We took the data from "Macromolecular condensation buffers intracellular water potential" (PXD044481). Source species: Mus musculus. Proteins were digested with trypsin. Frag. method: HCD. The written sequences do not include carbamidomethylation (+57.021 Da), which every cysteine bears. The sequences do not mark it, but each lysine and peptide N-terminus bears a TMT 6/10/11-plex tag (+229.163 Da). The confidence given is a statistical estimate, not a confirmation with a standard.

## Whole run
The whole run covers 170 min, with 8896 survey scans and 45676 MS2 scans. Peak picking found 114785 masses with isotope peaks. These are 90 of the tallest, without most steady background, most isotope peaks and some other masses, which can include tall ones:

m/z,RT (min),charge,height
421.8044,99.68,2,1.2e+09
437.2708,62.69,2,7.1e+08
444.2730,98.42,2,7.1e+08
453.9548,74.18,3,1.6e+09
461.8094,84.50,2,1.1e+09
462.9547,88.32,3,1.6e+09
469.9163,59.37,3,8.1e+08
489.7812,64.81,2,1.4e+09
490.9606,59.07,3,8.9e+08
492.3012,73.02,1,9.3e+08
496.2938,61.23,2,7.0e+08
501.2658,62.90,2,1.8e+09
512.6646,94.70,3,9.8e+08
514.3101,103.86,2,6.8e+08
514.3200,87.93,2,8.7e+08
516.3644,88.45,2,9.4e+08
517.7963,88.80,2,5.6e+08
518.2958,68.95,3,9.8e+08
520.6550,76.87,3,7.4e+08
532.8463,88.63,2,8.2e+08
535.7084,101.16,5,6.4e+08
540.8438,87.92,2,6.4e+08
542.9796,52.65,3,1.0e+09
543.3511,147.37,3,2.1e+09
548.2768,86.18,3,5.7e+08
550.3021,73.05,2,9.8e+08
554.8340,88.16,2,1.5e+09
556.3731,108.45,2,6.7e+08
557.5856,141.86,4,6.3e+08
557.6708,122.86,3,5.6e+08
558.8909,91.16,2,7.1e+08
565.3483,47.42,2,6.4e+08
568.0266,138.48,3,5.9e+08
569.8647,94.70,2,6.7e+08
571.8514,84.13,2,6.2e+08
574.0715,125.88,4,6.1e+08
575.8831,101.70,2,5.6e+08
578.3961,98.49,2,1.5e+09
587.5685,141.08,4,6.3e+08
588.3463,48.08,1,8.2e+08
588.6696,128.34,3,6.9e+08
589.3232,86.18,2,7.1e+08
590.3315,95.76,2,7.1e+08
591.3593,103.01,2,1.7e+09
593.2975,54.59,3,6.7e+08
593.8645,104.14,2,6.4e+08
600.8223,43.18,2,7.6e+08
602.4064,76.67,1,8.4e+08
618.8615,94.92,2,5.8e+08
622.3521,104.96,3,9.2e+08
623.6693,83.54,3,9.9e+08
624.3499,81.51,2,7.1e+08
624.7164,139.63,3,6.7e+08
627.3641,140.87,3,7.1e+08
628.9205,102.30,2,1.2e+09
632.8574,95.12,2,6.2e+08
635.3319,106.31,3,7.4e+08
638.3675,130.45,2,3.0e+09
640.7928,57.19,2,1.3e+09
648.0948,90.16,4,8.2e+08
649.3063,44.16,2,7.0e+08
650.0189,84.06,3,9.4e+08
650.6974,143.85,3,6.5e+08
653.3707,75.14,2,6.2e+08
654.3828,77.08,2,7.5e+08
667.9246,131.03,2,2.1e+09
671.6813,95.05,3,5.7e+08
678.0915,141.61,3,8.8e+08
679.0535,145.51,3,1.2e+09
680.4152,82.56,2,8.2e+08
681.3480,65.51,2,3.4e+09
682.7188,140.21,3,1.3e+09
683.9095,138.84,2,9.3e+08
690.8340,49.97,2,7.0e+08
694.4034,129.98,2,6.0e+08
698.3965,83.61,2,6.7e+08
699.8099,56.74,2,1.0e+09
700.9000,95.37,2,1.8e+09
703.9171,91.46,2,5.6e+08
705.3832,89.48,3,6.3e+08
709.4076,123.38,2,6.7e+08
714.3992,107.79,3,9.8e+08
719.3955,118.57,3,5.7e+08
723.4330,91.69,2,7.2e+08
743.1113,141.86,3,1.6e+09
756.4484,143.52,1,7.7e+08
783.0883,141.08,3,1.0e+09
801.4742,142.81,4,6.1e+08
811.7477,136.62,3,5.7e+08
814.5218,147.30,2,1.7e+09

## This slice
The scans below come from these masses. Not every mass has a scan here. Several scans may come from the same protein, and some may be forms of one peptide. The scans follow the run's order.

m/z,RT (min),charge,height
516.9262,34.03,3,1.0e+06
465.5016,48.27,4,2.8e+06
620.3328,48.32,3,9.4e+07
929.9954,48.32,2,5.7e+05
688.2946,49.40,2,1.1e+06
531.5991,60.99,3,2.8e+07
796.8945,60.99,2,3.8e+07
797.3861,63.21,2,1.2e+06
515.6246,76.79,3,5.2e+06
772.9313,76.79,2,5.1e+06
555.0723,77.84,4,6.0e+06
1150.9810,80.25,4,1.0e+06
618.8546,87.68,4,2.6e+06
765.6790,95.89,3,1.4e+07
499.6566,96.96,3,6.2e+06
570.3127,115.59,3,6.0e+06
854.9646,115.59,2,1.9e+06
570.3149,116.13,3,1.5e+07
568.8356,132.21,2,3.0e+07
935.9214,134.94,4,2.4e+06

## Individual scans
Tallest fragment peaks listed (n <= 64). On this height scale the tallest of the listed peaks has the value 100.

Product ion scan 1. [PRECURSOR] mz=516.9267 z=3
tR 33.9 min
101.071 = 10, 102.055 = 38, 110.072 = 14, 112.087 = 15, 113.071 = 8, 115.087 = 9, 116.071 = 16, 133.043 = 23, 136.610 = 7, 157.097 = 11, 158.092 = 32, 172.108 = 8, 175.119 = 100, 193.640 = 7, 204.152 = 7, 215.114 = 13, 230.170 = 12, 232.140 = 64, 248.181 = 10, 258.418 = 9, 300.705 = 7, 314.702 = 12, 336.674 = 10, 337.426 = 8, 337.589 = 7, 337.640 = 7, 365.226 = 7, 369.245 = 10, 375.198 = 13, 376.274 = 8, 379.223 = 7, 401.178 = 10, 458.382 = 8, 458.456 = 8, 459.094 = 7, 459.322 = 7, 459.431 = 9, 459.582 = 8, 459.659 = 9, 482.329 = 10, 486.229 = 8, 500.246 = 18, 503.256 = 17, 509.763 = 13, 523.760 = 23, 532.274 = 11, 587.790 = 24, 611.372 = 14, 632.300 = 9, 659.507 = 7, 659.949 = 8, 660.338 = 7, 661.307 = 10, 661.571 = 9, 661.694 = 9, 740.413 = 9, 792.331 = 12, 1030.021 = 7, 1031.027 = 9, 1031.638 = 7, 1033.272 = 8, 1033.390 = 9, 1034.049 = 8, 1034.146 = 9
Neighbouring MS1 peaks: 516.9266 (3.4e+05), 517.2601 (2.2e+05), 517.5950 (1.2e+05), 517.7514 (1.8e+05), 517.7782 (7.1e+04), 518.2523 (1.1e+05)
Fragment matches:
101.071 immonium Q
102.055 immonium E
112.087 immonium R-NH3
133.043 immonium C(cam)
158.092 y1-NH3
175.119 y1
193.640 b1²⁺
230.170 whole tag
314.702 b3²⁺
375.198 y3
379.223 b4²⁺
482.329 b2-NH3
486.229 y4-NH3
503.256 y4
523.760 b6²⁺
587.790 b7²⁺
611.372 b3-NH3
632.300 y5
740.413 b4-NH3
792.331 y6
1033.390 y8-NH3
Best candidate: RIEECEQAER, 0.99
Protein: ERO1-like protein alpha (Ero1a, Q8R180)

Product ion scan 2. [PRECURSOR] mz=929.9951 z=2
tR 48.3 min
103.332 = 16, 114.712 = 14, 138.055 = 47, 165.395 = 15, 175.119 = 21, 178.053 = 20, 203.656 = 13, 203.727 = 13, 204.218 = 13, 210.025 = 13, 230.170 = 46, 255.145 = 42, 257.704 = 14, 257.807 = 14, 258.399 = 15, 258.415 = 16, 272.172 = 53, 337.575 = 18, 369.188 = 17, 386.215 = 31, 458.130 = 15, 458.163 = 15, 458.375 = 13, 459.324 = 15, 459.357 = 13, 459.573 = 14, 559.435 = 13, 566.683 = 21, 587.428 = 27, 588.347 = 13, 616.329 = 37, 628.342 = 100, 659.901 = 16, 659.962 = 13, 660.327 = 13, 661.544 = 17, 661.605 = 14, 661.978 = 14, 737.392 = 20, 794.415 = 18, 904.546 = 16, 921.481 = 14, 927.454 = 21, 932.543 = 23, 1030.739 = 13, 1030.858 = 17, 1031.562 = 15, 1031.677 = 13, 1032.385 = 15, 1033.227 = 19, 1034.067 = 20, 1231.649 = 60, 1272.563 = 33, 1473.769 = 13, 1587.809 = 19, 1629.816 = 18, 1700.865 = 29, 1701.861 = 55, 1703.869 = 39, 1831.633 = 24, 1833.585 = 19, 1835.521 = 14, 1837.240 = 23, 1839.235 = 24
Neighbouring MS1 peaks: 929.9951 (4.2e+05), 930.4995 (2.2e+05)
Fragment matches:
175.119 y1
230.170 whole tag
255.145 y2-NH3
272.172 y2
369.188 y3-NH3
386.215 y3
559.435 a1
587.428 b1
616.329 b7²⁺
628.342 y5
737.392 b9²⁺
794.415 b10²⁺
904.546 a4
921.481 parent-NH3²⁺
927.454 y8
932.543 b4
1231.649 b7
1272.563 y11
1473.769 b9
1587.809 b10
Best candidate: KGCQPSDIENPR, 0.99
Protein: Integrin beta-1 (Itgb1, P09055)

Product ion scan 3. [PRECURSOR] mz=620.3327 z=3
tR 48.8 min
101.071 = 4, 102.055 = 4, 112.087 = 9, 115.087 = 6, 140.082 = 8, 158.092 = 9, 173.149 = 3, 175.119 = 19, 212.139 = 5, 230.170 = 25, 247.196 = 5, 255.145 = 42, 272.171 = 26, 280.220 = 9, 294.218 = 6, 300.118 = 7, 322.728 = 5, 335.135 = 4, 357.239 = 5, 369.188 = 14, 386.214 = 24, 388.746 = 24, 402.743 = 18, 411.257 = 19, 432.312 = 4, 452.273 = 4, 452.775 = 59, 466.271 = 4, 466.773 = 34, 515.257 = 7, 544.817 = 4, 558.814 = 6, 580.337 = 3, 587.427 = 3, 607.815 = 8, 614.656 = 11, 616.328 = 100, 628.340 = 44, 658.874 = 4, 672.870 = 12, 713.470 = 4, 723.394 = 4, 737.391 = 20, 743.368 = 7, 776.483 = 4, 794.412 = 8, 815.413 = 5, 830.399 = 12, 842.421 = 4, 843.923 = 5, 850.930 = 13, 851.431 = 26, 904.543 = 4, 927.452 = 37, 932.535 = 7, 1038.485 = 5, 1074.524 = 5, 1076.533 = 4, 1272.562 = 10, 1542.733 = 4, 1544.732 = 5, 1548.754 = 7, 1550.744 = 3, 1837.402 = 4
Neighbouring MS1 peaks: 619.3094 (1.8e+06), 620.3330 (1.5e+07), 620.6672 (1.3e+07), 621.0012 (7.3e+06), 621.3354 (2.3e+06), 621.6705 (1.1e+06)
Same neutral mass as scan 2, at another charge. Shared peaks include that scan's b9²⁺, b10²⁺, y1, y2, y3, y5, y8 and y11.
Fragment matches:
101.071 immonium Q
102.055 immonium E
112.087 immonium R-NH3
158.092 y1-NH3
175.119 y1
230.170 whole tag
255.145 y2-NH3
272.171 y2
294.218 b1²⁺
300.118 int PSD
322.728 b2²⁺
369.188 y3-NH3
386.214 y3
402.743 b3²⁺
466.773 b4²⁺
515.257 y4
558.814 b6²⁺
587.427 b1
607.815 b7-NH3²⁺
614.656 parent-NH3³⁺
616.328 b7²⁺
628.340 y5
672.870 b8²⁺
737.391 b9²⁺
743.368 y6
776.483 a3
794.412 b10²⁺
830.399 y7
904.543 a4
927.452 y8
932.535 b4
1038.485 y9-NH3
1272.562 y11
Best candidate: KGCQPSDIENPR, 0.99
Protein: Integrin beta-1 (Itgb1, P09055)

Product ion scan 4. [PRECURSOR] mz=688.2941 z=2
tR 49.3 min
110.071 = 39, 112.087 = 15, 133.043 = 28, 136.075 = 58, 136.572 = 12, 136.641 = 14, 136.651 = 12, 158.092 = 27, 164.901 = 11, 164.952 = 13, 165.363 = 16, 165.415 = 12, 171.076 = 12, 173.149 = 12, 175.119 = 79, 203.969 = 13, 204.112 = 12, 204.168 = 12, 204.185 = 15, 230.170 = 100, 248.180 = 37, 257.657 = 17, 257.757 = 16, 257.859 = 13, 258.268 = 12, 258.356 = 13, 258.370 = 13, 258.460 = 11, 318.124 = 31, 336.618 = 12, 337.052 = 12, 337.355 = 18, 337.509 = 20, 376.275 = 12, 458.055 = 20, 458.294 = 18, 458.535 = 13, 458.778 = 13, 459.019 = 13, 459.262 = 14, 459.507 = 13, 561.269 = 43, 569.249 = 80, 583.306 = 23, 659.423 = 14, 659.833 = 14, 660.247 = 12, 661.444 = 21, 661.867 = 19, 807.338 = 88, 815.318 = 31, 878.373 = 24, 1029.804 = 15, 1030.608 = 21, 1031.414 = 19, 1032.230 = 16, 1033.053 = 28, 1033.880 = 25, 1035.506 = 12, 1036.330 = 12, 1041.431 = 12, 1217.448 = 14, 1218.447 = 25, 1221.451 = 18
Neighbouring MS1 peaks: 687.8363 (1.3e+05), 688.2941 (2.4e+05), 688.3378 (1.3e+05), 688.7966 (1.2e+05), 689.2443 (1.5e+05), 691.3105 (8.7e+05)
Fragment matches:
112.087 immonium R-NH3
133.043 immonium C(cam)
136.075 immonium Y
158.092 y1-NH3
175.119 y1
230.170 whole tag
318.124 y2-NH3
561.269 b3
569.249 y4
807.338 b5
815.318 y6
878.373 b6
1041.431 b7
Best candidate: SEDMDAYCR, 0.98
Protein: Integrin beta-1 (Itgb1, P09055)

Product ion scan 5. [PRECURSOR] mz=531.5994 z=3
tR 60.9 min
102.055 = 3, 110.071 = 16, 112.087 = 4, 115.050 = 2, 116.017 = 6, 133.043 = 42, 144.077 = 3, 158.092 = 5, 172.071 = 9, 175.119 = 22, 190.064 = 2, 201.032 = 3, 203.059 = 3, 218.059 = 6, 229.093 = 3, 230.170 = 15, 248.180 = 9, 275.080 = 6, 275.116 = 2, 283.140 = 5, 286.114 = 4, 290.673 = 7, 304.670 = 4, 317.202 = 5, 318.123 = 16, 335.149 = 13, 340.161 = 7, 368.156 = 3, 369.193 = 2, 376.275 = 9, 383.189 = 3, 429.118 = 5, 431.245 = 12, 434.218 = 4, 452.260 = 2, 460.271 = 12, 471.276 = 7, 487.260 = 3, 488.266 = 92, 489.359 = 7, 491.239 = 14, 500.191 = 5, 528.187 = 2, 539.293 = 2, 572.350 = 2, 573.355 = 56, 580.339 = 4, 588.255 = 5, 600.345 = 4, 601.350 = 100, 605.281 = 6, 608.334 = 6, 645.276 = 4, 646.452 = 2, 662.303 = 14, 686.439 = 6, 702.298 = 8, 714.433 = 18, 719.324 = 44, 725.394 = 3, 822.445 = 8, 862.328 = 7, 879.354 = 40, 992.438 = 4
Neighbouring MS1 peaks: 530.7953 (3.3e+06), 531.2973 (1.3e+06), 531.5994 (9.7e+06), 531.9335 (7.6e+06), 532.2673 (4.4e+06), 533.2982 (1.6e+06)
Fragment matches:
112.087 immonium R-NH3
115.050 int GG
133.043 immonium C(cam)
144.077 int NG-CO
158.092 y1-NH3
172.071 int NG
175.119 y1
190.064 int CG-CO
218.059 int CG
229.093 int GGN
230.170 whole tag
275.080 int CGG
286.114 int GGNG
317.202 b1
318.123 y2-NH3
335.149 y2
431.245 b2
434.218 y3
460.271 a3
488.266 b3
491.239 y4
573.355 a4
588.255 y5-NH3
601.350 b4
605.281 y5
645.276 y6-NH3
662.303 y6
686.439 a5
702.298 y7-NH3
714.433 b5
719.324 y7
862.328 y8-NH3
879.354 y8
992.438 y9
Best candidate: SNGLICGGNGVCR, 0.99
Protein: Integrin beta-1 (Itgb1, P09055)

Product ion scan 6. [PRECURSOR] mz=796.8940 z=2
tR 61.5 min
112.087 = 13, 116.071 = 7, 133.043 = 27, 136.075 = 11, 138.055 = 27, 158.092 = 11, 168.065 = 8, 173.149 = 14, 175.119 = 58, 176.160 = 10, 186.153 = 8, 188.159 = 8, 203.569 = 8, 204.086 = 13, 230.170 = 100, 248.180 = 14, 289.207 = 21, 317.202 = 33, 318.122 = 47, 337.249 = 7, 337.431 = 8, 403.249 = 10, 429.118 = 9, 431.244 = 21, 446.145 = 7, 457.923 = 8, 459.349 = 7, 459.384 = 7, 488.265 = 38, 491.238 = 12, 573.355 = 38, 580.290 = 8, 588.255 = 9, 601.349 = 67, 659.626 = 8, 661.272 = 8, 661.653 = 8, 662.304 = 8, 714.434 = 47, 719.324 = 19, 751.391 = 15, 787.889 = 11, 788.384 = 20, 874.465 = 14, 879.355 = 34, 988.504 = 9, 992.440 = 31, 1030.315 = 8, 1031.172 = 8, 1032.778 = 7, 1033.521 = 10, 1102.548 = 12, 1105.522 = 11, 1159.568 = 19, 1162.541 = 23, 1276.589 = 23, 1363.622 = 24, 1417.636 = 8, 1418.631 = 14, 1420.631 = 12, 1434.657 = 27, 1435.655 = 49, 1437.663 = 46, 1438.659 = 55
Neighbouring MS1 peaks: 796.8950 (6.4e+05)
The same neutral mass as scan 5, in a different charge state. The peaks in common include scan 5's b4, b5, y1, y4, y6, y7, y8 and y9.
Fragment matches:
112.087 immonium R-NH3
133.043 immonium C(cam)
158.092 y1-NH3
175.119 y1
230.170 whole tag
289.207 a1
317.202 b1
318.122 y2-NH3
403.249 a2
431.244 b2
488.265 b3
491.238 y4
573.355 a4
588.255 y5-NH3
601.349 b4
662.304 y6
714.434 b5
719.324 y7
787.889 parent-H2O²⁺
788.384 parent-NH3²⁺
874.465 b6
879.355 y8
988.504 b8
992.440 y9
1102.548 b9
1105.522 y10
1159.568 b10
1162.541 y11
1276.589 y12
Best candidate: SNGLICGGNGVCR, 0.99
Protein: Integrin beta-1 (Itgb1, P09055)

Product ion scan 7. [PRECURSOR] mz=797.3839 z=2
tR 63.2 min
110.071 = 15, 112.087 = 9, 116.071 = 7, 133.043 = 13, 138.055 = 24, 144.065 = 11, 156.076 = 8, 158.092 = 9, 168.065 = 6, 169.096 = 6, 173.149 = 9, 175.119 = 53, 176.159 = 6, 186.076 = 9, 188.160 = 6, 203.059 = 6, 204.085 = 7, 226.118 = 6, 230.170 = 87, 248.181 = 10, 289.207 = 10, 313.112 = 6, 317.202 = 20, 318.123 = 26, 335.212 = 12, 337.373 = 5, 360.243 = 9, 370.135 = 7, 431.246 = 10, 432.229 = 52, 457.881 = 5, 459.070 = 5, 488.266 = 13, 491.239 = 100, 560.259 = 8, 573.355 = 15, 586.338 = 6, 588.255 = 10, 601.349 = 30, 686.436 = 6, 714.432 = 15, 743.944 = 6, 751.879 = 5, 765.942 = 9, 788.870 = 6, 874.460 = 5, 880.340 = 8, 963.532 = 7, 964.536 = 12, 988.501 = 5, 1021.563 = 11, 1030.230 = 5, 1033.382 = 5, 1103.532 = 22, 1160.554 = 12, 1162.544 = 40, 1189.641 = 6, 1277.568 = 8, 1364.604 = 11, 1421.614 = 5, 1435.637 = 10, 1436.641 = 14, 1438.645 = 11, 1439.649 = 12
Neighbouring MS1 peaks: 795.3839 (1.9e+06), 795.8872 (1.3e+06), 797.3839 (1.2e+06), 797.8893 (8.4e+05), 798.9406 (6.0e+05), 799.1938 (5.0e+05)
Against scan 5, the neutral mass is about 0.98 Da heavier. The peaks in common include scan 5's b1, b2, b3, b4, b5, y1 and y4. Shifted by that mass: scan 5's y8 to 880.340.
Fragment matches:
112.087 immonium R-NH3
133.043 immonium C(cam)
158.092 y1-NH3
175.119 y1
230.170 whole tag
289.207 a1
317.202 b1
318.123 y2-NH3
431.246 b2
488.266 b3
491.239 y4
573.355 a4
601.349 b4
686.436 a5
714.432 b5
788.870 parent-NH3²⁺
874.460 b6
880.340 y8
988.501 b8
1103.532 b9
1160.554 b10
1277.568 y12
Best candidate: SNGLICGGN(+0.98)GVCR, 0.99
Protein: Integrin beta-1 (Itgb1, P09055)

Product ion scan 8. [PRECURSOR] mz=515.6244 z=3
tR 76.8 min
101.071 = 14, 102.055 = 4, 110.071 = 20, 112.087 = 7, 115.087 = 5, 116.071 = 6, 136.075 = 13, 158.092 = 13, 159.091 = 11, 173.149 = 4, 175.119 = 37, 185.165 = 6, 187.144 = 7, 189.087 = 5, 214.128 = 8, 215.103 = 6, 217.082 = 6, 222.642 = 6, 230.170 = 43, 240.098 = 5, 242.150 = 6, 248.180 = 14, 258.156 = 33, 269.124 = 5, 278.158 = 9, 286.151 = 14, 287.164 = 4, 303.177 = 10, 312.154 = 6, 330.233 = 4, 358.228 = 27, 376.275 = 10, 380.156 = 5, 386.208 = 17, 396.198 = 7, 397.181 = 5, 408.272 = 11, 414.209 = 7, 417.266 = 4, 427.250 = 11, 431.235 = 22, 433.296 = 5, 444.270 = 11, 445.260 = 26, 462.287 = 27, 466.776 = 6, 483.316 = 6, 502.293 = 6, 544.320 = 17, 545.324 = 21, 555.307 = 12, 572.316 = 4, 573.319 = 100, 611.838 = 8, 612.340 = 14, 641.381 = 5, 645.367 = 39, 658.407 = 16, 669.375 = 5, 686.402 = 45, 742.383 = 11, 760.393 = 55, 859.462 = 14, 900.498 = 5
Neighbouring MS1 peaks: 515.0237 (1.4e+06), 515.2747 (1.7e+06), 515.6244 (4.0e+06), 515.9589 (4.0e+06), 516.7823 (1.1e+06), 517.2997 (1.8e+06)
Fragment matches:
101.071 immonium Q
112.087 immonium R-NH3
158.092 y1-NH3
175.119 y1
189.087 int DT-CO
215.103 int VD
217.082 int DT
230.170 whole tag
242.150 int QL
286.151 y2-NH3
303.177 y2
330.233 a1
358.228 b1
414.209 y3-NH3
417.266 a2
427.250 b2-H2O
431.235 y3
445.260 b2
544.320 y4
545.324 a3
555.307 b3-H2O
573.319 b3
645.367 y5
658.407 a4
669.375 b4-NH3
686.402 b4
742.383 y6-H2O
760.393 y6
859.462 y7
900.498 b6
Best candidate: QSQLVDTLQQR, 0.99
Protein: Uveal autoantigen with coiled-coil domains and ankyrin repeats (Uaca, Q8CGB3)

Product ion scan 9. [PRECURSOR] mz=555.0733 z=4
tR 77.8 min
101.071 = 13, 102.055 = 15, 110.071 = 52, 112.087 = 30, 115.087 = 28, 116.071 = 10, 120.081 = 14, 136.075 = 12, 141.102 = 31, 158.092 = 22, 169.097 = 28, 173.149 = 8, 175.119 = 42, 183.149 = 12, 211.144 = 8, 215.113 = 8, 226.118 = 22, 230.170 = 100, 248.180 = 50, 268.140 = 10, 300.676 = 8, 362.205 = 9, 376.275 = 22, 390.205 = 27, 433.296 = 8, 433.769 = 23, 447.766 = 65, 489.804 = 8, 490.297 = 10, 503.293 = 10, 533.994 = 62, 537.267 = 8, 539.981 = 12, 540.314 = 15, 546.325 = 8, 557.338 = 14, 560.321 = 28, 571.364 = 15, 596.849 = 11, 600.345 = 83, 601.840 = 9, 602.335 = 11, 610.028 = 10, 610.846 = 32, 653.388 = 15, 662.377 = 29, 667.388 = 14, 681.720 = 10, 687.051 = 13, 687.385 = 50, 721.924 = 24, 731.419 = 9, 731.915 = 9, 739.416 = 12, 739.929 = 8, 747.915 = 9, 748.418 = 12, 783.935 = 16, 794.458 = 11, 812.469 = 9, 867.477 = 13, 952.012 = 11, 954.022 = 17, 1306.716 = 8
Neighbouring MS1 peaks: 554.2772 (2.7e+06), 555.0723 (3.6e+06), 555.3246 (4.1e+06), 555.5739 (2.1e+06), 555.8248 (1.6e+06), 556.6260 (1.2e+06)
Fragment matches:
101.071 immonium Q
112.087 immonium R-NH3
120.081 immonium F
158.092 y1-NH3
175.119 y1
215.113 y2-NH3
230.170 whole tag
300.676 y6²⁺
362.205 a1
447.766 b3²⁺
490.297 y9-H2O²⁺
503.293 y5
537.267 b2
539.981 b9³⁺
540.314 b9³⁺ 13C
560.321 b5²⁺
600.345 y6
601.840 b6-H2O²⁺
602.335 b6-NH3²⁺
610.028 b11³⁺
610.846 b6²⁺
662.377 y12²⁺
667.388 b7²⁺
681.720 b14³⁺
731.419 b8²⁺
731.915 b8²⁺ 13C
739.416 y7-NH3
867.477 y8-NH3
1306.716 y12-NH3
Best candidate: CFKPQTIQRPLASGR, 0.99
Protein: ERO1-like protein alpha (Ero1a, Q8R180)

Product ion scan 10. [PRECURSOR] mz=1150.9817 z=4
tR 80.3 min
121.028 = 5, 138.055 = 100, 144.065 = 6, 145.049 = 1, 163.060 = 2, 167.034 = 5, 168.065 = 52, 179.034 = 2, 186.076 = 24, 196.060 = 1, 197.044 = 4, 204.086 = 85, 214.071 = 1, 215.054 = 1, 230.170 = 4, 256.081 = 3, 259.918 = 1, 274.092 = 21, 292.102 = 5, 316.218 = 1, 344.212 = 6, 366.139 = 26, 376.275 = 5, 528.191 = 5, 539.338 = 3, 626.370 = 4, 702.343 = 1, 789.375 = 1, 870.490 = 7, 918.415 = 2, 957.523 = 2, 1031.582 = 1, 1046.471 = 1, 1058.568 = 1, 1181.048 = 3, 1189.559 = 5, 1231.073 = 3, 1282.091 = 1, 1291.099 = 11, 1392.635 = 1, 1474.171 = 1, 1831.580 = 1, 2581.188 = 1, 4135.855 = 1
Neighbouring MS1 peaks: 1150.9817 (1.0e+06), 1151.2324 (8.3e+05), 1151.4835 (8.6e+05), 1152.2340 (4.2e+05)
Fragment matches:
138.055 HexNAc fragment oxonium
144.065 HexNAc fragment oxonium
168.065 HexNAc-2H2O oxonium
186.076 HexNAc-H2O oxonium
204.086 HexNAc oxonium
230.170 whole tag
316.218 a1
344.212 b1
366.139 HexHexNAc oxonium
376.275 y1
528.191 Hex2HexNAc oxonium
539.338 y2
626.370 y3
702.343 b4
789.375 b5
870.490 y5
918.415 b6
957.523 y6
1046.471 b7
1058.568 y7
1189.559 Y0²⁺
1291.099 Y1²⁺
1392.635 Y2²⁺
2581.188 Y1
Best candidate: NPCTSEQNCTSPFSYK plus an N-glycan near 2223 Da; its composition is open, 0.90
Protein: Integrin beta-1 (Itgb1, P09055)

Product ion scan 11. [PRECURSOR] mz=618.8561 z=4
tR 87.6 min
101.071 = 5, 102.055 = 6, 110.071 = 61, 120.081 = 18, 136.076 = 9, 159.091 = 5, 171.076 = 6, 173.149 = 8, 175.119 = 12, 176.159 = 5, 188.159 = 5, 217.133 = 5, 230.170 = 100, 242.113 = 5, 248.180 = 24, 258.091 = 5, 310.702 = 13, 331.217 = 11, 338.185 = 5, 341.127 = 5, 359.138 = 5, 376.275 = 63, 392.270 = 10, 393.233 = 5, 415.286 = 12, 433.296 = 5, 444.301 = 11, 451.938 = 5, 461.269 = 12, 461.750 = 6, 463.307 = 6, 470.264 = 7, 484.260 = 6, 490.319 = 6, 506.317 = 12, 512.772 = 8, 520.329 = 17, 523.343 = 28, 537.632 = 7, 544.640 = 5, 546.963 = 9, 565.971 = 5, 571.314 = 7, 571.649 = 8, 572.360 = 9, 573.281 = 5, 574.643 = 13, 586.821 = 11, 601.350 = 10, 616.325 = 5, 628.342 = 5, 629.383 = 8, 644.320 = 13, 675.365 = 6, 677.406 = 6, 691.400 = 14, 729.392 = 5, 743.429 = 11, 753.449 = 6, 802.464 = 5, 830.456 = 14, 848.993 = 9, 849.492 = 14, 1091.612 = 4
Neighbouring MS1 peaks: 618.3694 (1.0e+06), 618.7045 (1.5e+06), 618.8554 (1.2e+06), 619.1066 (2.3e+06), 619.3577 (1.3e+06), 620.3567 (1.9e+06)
Fragment matches:
101.071 immonium Q
110.071 immonium H
120.081 immonium F
230.170 whole tag
258.091 int PC
310.702 y3²⁺
331.217 b1
341.127 int PCT-H2O
359.138 int PCT
376.275 y1
415.286 int GK
444.301 b2
461.269 b9³⁺
484.260 b7²⁺
506.317 y2-NH3
512.772 b8²⁺
523.343 y2
546.963 b11³⁺
572.360 b3
629.383 b4
691.400 b9²⁺
743.429 b5
753.449 y9²⁺
802.464 a6
830.456 b6
1091.612 y7
Best candidate: TIQGNSHGKPCTIPFK, 0.99
Protein: C-type mannose receptor 2 (Mrc2, Q64449)

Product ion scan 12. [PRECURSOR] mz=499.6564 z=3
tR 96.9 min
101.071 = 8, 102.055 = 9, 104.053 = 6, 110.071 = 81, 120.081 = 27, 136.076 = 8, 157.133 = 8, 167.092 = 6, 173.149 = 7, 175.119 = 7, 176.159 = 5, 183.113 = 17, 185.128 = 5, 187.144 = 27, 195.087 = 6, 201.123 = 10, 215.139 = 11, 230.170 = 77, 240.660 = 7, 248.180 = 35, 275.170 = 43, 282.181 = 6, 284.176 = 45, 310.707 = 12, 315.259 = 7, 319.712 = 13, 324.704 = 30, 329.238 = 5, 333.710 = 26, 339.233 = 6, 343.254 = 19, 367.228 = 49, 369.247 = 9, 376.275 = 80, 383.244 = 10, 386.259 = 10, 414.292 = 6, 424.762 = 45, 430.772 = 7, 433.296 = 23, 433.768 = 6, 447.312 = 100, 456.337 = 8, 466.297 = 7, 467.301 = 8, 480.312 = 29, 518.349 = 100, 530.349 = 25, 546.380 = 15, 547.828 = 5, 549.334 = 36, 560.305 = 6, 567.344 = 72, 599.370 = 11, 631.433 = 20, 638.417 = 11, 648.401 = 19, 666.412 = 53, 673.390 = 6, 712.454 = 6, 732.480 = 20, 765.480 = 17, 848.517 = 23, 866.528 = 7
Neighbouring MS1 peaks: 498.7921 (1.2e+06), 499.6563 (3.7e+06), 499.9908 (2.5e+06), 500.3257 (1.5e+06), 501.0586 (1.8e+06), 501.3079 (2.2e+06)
Fragment matches:
110.071 immonium H
157.133 int LA-CO
183.113 int LS-H2O
185.128 int LA
187.144 int TL-CO
201.123 int LS
215.139 int TL
230.170 whole tag
240.660 b2²⁺
275.170 b3-H2O²⁺
284.176 b3²⁺
324.704 b4-H2O²⁺
333.710 b4²⁺
339.233 a1
367.228 b1
376.275 y1
383.244 b5²⁺
424.762 b6-H2O²⁺
433.768 b6²⁺
447.312 y2
480.312 b2
518.349 y3
549.334 b3-H2O
567.344 b3
631.433 y4
638.417 a4
648.401 b4-H2O
666.412 b4
732.480 y5
765.480 b5
848.517 b6-H2O
866.528 b6
Best candidate: HLSVVTLAAK, 0.99
Protein: COP9 signalosome complex subunit 7a (Cops7a, Q9CZ04)

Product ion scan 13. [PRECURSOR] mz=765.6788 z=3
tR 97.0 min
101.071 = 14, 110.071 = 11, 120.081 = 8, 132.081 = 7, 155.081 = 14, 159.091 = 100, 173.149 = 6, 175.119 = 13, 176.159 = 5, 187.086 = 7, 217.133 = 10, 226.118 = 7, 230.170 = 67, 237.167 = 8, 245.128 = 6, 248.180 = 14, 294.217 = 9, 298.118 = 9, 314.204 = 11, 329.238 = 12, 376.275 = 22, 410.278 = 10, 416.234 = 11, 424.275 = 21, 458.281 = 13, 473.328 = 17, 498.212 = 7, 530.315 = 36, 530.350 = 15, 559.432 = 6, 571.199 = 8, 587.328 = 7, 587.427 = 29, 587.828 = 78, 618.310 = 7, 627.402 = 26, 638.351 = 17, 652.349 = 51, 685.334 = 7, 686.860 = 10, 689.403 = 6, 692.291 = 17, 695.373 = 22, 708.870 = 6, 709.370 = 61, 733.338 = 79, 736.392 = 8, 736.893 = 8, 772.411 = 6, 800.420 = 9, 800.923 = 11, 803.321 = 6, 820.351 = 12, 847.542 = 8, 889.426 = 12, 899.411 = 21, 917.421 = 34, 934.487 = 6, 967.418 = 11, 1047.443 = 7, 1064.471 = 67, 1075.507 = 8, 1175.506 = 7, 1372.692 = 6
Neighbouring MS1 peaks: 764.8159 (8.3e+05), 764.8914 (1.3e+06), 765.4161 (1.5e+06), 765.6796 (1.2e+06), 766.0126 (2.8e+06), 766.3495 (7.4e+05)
Fragment matches:
101.071 immonium Q
110.071 immonium H
120.081 immonium F
159.091 immonium W
175.119 y1
230.170 whole tag
329.238 b1
458.281 b2
498.212 y3
618.310 b3
692.291 y5
733.338 b4
803.321 y6-NH3
820.351 y6
889.426 a6
899.411 b13²⁺
917.421 b6
967.418 y7
1047.443 y8-NH3
1064.471 y8
1175.506 y9-NH3
Best candidate: VECDPSWQPFQGHCYR, 0.99
Protein: C-type mannose receptor 2 (Mrc2, Q64449)

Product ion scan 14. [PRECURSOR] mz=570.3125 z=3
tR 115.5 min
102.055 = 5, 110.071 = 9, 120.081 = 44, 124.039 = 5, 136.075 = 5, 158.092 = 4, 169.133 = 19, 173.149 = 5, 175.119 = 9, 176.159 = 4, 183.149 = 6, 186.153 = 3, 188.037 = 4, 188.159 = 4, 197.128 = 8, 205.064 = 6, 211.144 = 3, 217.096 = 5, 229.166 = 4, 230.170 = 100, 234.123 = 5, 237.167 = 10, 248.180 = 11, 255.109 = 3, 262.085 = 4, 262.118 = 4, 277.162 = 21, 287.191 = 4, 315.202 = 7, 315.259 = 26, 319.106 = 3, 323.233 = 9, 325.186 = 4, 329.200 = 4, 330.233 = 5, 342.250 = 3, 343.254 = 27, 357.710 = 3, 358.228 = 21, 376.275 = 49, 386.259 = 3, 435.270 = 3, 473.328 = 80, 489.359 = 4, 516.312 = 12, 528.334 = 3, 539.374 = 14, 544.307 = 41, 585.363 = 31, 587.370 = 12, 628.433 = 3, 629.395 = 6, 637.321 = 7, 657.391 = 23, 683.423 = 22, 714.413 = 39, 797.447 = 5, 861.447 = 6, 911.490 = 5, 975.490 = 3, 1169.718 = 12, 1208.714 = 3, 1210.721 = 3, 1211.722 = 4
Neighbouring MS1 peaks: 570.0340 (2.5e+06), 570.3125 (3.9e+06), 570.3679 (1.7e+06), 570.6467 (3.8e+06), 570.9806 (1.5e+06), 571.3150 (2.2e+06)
Fragment matches:
120.081 immonium F
205.064 int GM(+15.99)
230.170 whole tag
234.123 int NF-CO
237.167 y2²⁺
262.085 int M(+15.99)N
262.118 int NF
287.191 b1
319.106 int GM(+15.99)N
330.233 a2
358.228 b2
376.275 y1
473.328 y2
516.312 a3
544.307 b3
587.370 y3
629.395 a4
657.391 b4
714.413 b5
797.447 b6-CH4SO
861.447 b6
911.490 b7-CH4SO
975.490 b7
Best candidate: GAWLGM(+15.99)NFNPK, 0.99
Protein: C-type mannose receptor 2 (Mrc2, Q64449)

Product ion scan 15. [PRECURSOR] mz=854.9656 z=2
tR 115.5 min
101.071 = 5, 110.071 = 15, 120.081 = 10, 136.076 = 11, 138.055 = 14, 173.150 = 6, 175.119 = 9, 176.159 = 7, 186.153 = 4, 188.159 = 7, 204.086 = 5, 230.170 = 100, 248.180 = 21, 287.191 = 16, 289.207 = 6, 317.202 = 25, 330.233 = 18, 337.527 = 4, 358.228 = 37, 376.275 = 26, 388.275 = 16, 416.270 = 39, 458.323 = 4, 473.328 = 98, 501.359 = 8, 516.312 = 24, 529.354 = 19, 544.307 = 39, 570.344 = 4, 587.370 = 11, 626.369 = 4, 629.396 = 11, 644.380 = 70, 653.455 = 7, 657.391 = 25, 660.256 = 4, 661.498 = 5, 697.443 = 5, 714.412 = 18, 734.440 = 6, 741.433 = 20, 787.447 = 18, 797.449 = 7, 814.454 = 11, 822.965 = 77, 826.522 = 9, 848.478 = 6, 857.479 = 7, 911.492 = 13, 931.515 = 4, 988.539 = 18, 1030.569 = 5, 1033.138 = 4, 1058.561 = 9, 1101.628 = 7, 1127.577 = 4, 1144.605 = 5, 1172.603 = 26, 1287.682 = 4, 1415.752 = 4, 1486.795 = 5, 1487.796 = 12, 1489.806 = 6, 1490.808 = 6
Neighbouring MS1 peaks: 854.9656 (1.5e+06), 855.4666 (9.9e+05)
The same neutral mass as scan 14, in a different charge state and at about the same time. Recurring here: scan 14's b1, b2, b3, b4, b5, y1, y2 and y3.
Fragment matches:
120.081 immonium F
230.170 whole tag
287.191 b1
330.233 a2
358.228 b2
376.275 y1
473.328 y2
516.312 a3
544.307 b3
570.344 y3-NH3
587.370 y3
629.396 a4
657.391 b4
714.412 b5
734.440 y4
797.449 b6-CH4SO
822.965 parent-CH4SO²⁺
848.478 y5
911.492 b7-CH4SO
931.515 y6-CH4SO
988.539 y7-CH4SO
1058.561 b8-CH4SO
1101.628 y8-CH4SO
1172.603 b9-CH4SO
Best candidate: GAWLGM(+15.99)NFNPK, 0.99
Protein: C-type mannose receptor 2 (Mrc2, Q64449)

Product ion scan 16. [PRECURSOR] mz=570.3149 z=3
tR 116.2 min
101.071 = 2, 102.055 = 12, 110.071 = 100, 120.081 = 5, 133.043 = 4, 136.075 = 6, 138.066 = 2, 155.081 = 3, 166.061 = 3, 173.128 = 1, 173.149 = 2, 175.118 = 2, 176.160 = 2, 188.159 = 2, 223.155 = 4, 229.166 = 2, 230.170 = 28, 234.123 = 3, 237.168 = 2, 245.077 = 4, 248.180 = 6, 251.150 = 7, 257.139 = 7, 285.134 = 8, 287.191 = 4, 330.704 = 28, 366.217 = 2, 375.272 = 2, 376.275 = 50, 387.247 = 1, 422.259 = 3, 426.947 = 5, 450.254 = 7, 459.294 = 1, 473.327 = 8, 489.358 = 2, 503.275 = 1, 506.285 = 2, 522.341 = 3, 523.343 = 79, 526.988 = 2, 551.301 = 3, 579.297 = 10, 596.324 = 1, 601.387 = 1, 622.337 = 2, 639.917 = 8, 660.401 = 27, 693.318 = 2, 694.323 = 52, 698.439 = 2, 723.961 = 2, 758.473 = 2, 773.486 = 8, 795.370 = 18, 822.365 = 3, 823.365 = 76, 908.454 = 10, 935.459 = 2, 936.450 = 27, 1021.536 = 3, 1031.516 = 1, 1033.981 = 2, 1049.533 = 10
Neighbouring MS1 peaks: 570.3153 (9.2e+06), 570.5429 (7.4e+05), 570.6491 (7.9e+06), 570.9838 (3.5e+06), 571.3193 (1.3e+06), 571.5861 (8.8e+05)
Fragment matches:
102.055 immonium E
110.071 immonium H
120.081 immonium F
136.075 immonium Y
223.155 int LH-CO
230.170 whole tag
245.077 int ED
251.150 int LH
257.139 int HF-CO
285.134 int HF
287.191 b1
330.704 y3²⁺
376.275 y1
387.247 y4²⁺
422.259 a2
450.254 b2
523.343 y2
551.301 a3
579.297 b3
660.401 y3
694.323 b4
773.486 y4
795.370 a5
823.365 b5
908.454 a6
936.450 b6
1021.536 a7
1031.516 b7-H2O
1049.533 b7
Best candidate: GYEDEILHFK, 0.99
Protein: DNA repair protein RAD50 (Rad50, P70388)

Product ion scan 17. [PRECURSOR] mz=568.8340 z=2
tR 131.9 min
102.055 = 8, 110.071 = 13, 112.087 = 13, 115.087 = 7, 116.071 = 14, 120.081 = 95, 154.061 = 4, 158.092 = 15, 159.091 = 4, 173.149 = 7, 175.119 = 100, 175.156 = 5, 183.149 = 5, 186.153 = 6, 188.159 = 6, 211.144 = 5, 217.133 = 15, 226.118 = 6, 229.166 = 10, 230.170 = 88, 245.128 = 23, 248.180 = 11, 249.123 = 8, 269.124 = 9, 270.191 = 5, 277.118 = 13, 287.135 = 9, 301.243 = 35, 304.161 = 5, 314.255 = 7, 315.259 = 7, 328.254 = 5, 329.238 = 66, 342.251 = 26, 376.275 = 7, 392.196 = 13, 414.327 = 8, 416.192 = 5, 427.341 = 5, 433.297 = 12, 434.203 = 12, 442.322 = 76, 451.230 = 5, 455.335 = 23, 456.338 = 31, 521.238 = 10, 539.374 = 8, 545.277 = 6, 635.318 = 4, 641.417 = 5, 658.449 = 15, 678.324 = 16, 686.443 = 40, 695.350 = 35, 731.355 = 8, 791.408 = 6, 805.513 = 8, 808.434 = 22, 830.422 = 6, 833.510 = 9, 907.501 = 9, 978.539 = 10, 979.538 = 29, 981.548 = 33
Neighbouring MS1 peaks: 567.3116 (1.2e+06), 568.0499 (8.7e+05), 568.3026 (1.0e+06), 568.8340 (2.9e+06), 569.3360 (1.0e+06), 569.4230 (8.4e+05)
Fragment matches:
102.055 immonium E
112.087 immonium R-NH3
120.081 immonium F
158.092 y1-NH3
175.119 y1
183.149 int LP-CO
211.144 int LP
217.133 int PF-CO
230.170 whole tag
245.128 int PF
249.123 int FE-CO
277.118 int FE
287.135 y2-NH3
301.243 a1
304.161 y2
329.238 b1
392.196 int PFF
414.327 a2
434.203 y3-NH3
442.322 b2
451.230 y3
521.238 int PFFE
539.374 b3
658.449 a4
678.324 y5-NH3
686.443 b4
695.350 y5
791.408 y6-NH3
805.513 a5
808.434 y6
833.510 b5
Best candidate: VLPFFER, 0.99
Protein: ERO1-like protein alpha (Ero1a, Q8R180)

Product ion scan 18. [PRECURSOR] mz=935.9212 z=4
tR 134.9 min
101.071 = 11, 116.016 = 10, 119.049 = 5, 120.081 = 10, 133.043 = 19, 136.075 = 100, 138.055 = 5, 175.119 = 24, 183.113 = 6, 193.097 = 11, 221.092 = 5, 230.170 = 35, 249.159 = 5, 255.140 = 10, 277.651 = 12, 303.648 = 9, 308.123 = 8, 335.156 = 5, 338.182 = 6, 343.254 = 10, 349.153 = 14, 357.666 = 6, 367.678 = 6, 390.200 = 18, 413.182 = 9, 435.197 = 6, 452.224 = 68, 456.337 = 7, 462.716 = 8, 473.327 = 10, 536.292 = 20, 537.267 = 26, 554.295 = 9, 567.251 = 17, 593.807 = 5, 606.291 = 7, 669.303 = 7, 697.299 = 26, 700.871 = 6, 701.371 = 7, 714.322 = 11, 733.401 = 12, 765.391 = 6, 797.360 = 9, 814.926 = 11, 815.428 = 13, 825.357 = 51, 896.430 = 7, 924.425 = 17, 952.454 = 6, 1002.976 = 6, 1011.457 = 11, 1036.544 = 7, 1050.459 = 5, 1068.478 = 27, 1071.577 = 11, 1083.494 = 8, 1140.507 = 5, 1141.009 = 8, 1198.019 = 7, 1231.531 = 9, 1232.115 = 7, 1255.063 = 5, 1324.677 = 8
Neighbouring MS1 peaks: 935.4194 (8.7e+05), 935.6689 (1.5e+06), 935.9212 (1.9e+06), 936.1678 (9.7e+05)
Fragment matches:
101.071 immonium Q
120.081 immonium F
133.043 immonium C(cam)
136.075 immonium Y
175.119 y1
193.097 int GY-CO
221.092 int GY
230.170 whole tag
308.123 int SGY
338.182 y2
349.153 y5-NH3²⁺
357.666 y5²⁺
390.200 b1
435.197 y3-NH3
452.224 y3
536.292 y6²⁺
537.267 b2
567.251 y4
593.807 y7²⁺
669.303 a3
697.299 b3
700.871 y9²⁺
701.371 y9²⁺ 13C
714.322 y5
765.391 y10²⁺
797.360 a4
814.926 y11²⁺
815.428 y11²⁺ 13C
825.357 b4
896.430 a5
924.425 b5
952.454 y13²⁺
1002.976 y14²⁺
1011.457 b6
1050.459 b7-H2O
1068.478 b7
1071.577 y6
1140.507 y16²⁺
1141.009 y16²⁺ 13C
1198.019 y17²⁺
1231.531 b8
Best candidate: CFCQVSGYLDDCTCDVETIDKFN(+0.98)NYR with an M+2 precursor, 0.90
Protein: ERO1-like protein alpha (Ero1a, Q8R180)

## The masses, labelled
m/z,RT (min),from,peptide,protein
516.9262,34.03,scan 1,RIEECEQAER,Ero1a
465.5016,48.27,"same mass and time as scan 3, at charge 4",KGCQPSDIENPR,Itgb1
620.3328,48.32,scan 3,KGCQPSDIENPR,Itgb1
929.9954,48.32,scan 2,KGCQPSDIENPR,Itgb1
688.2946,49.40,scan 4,SEDMDAYCR,Itgb1
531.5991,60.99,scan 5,SNGLICGGNGVCR,Itgb1
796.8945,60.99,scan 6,SNGLICGGNGVCR,Itgb1
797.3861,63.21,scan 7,SNGLICGGN(+0.98)GVCR,Itgb1
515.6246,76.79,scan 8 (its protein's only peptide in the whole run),QSQLVDTLQQR,Uaca (rests on one peptide)
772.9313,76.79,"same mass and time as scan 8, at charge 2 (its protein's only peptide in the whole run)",QSQLVDTLQQR,Uaca (rests on one peptide)
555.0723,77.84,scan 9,CFKPQTIQRPLASGR,Ero1a
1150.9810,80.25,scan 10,"NPCTSEQNCTSPFSYK with an N-glycan of about 2223 Da, composition not settled",Itgb1
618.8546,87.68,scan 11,TIQGNSHGKPCTIPFK,Mrc2
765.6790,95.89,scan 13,VECDPSWQPFQGHCYR,Mrc2
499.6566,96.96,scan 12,HLSVVTLAAK,Cops7a
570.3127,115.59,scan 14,GAWLGM(+15.99)NFNPK,Mrc2
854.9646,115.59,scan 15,GAWLGM(+15.99)NFNPK,Mrc2
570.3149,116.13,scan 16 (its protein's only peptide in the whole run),GYEDEILHFK,Rad50 (rests on one peptide)
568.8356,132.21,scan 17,VLPFFER,Ero1a
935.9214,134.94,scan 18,CFCQVSGYLDDCTCDVETIDKFN(+0.98)NYR with an M+2 precursor,Ero1a

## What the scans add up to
- Scans 1, 9, 17 and 18: 4 peptides of ERO1-like protein alpha (Ero1a, Q8R180). These scans cover residues 35-60, 126-135, 207-221 and 314-320 of its 464 residues.
- Scans 2, 3, 4, 5, 6, 7 and 10: 4 peptides of Integrin beta-1 (Itgb1, P09055). These scans cover residues 73-84, 205-220, 509-517 and 563-575 of its 798 residues.
- Scans 11, 13, 14 and 15: 3 peptides of C-type mannose receptor 2 (Mrc2, Q64449). These scans cover residues 176-191, 379-394 and 1325-1335 of its 1479 residues.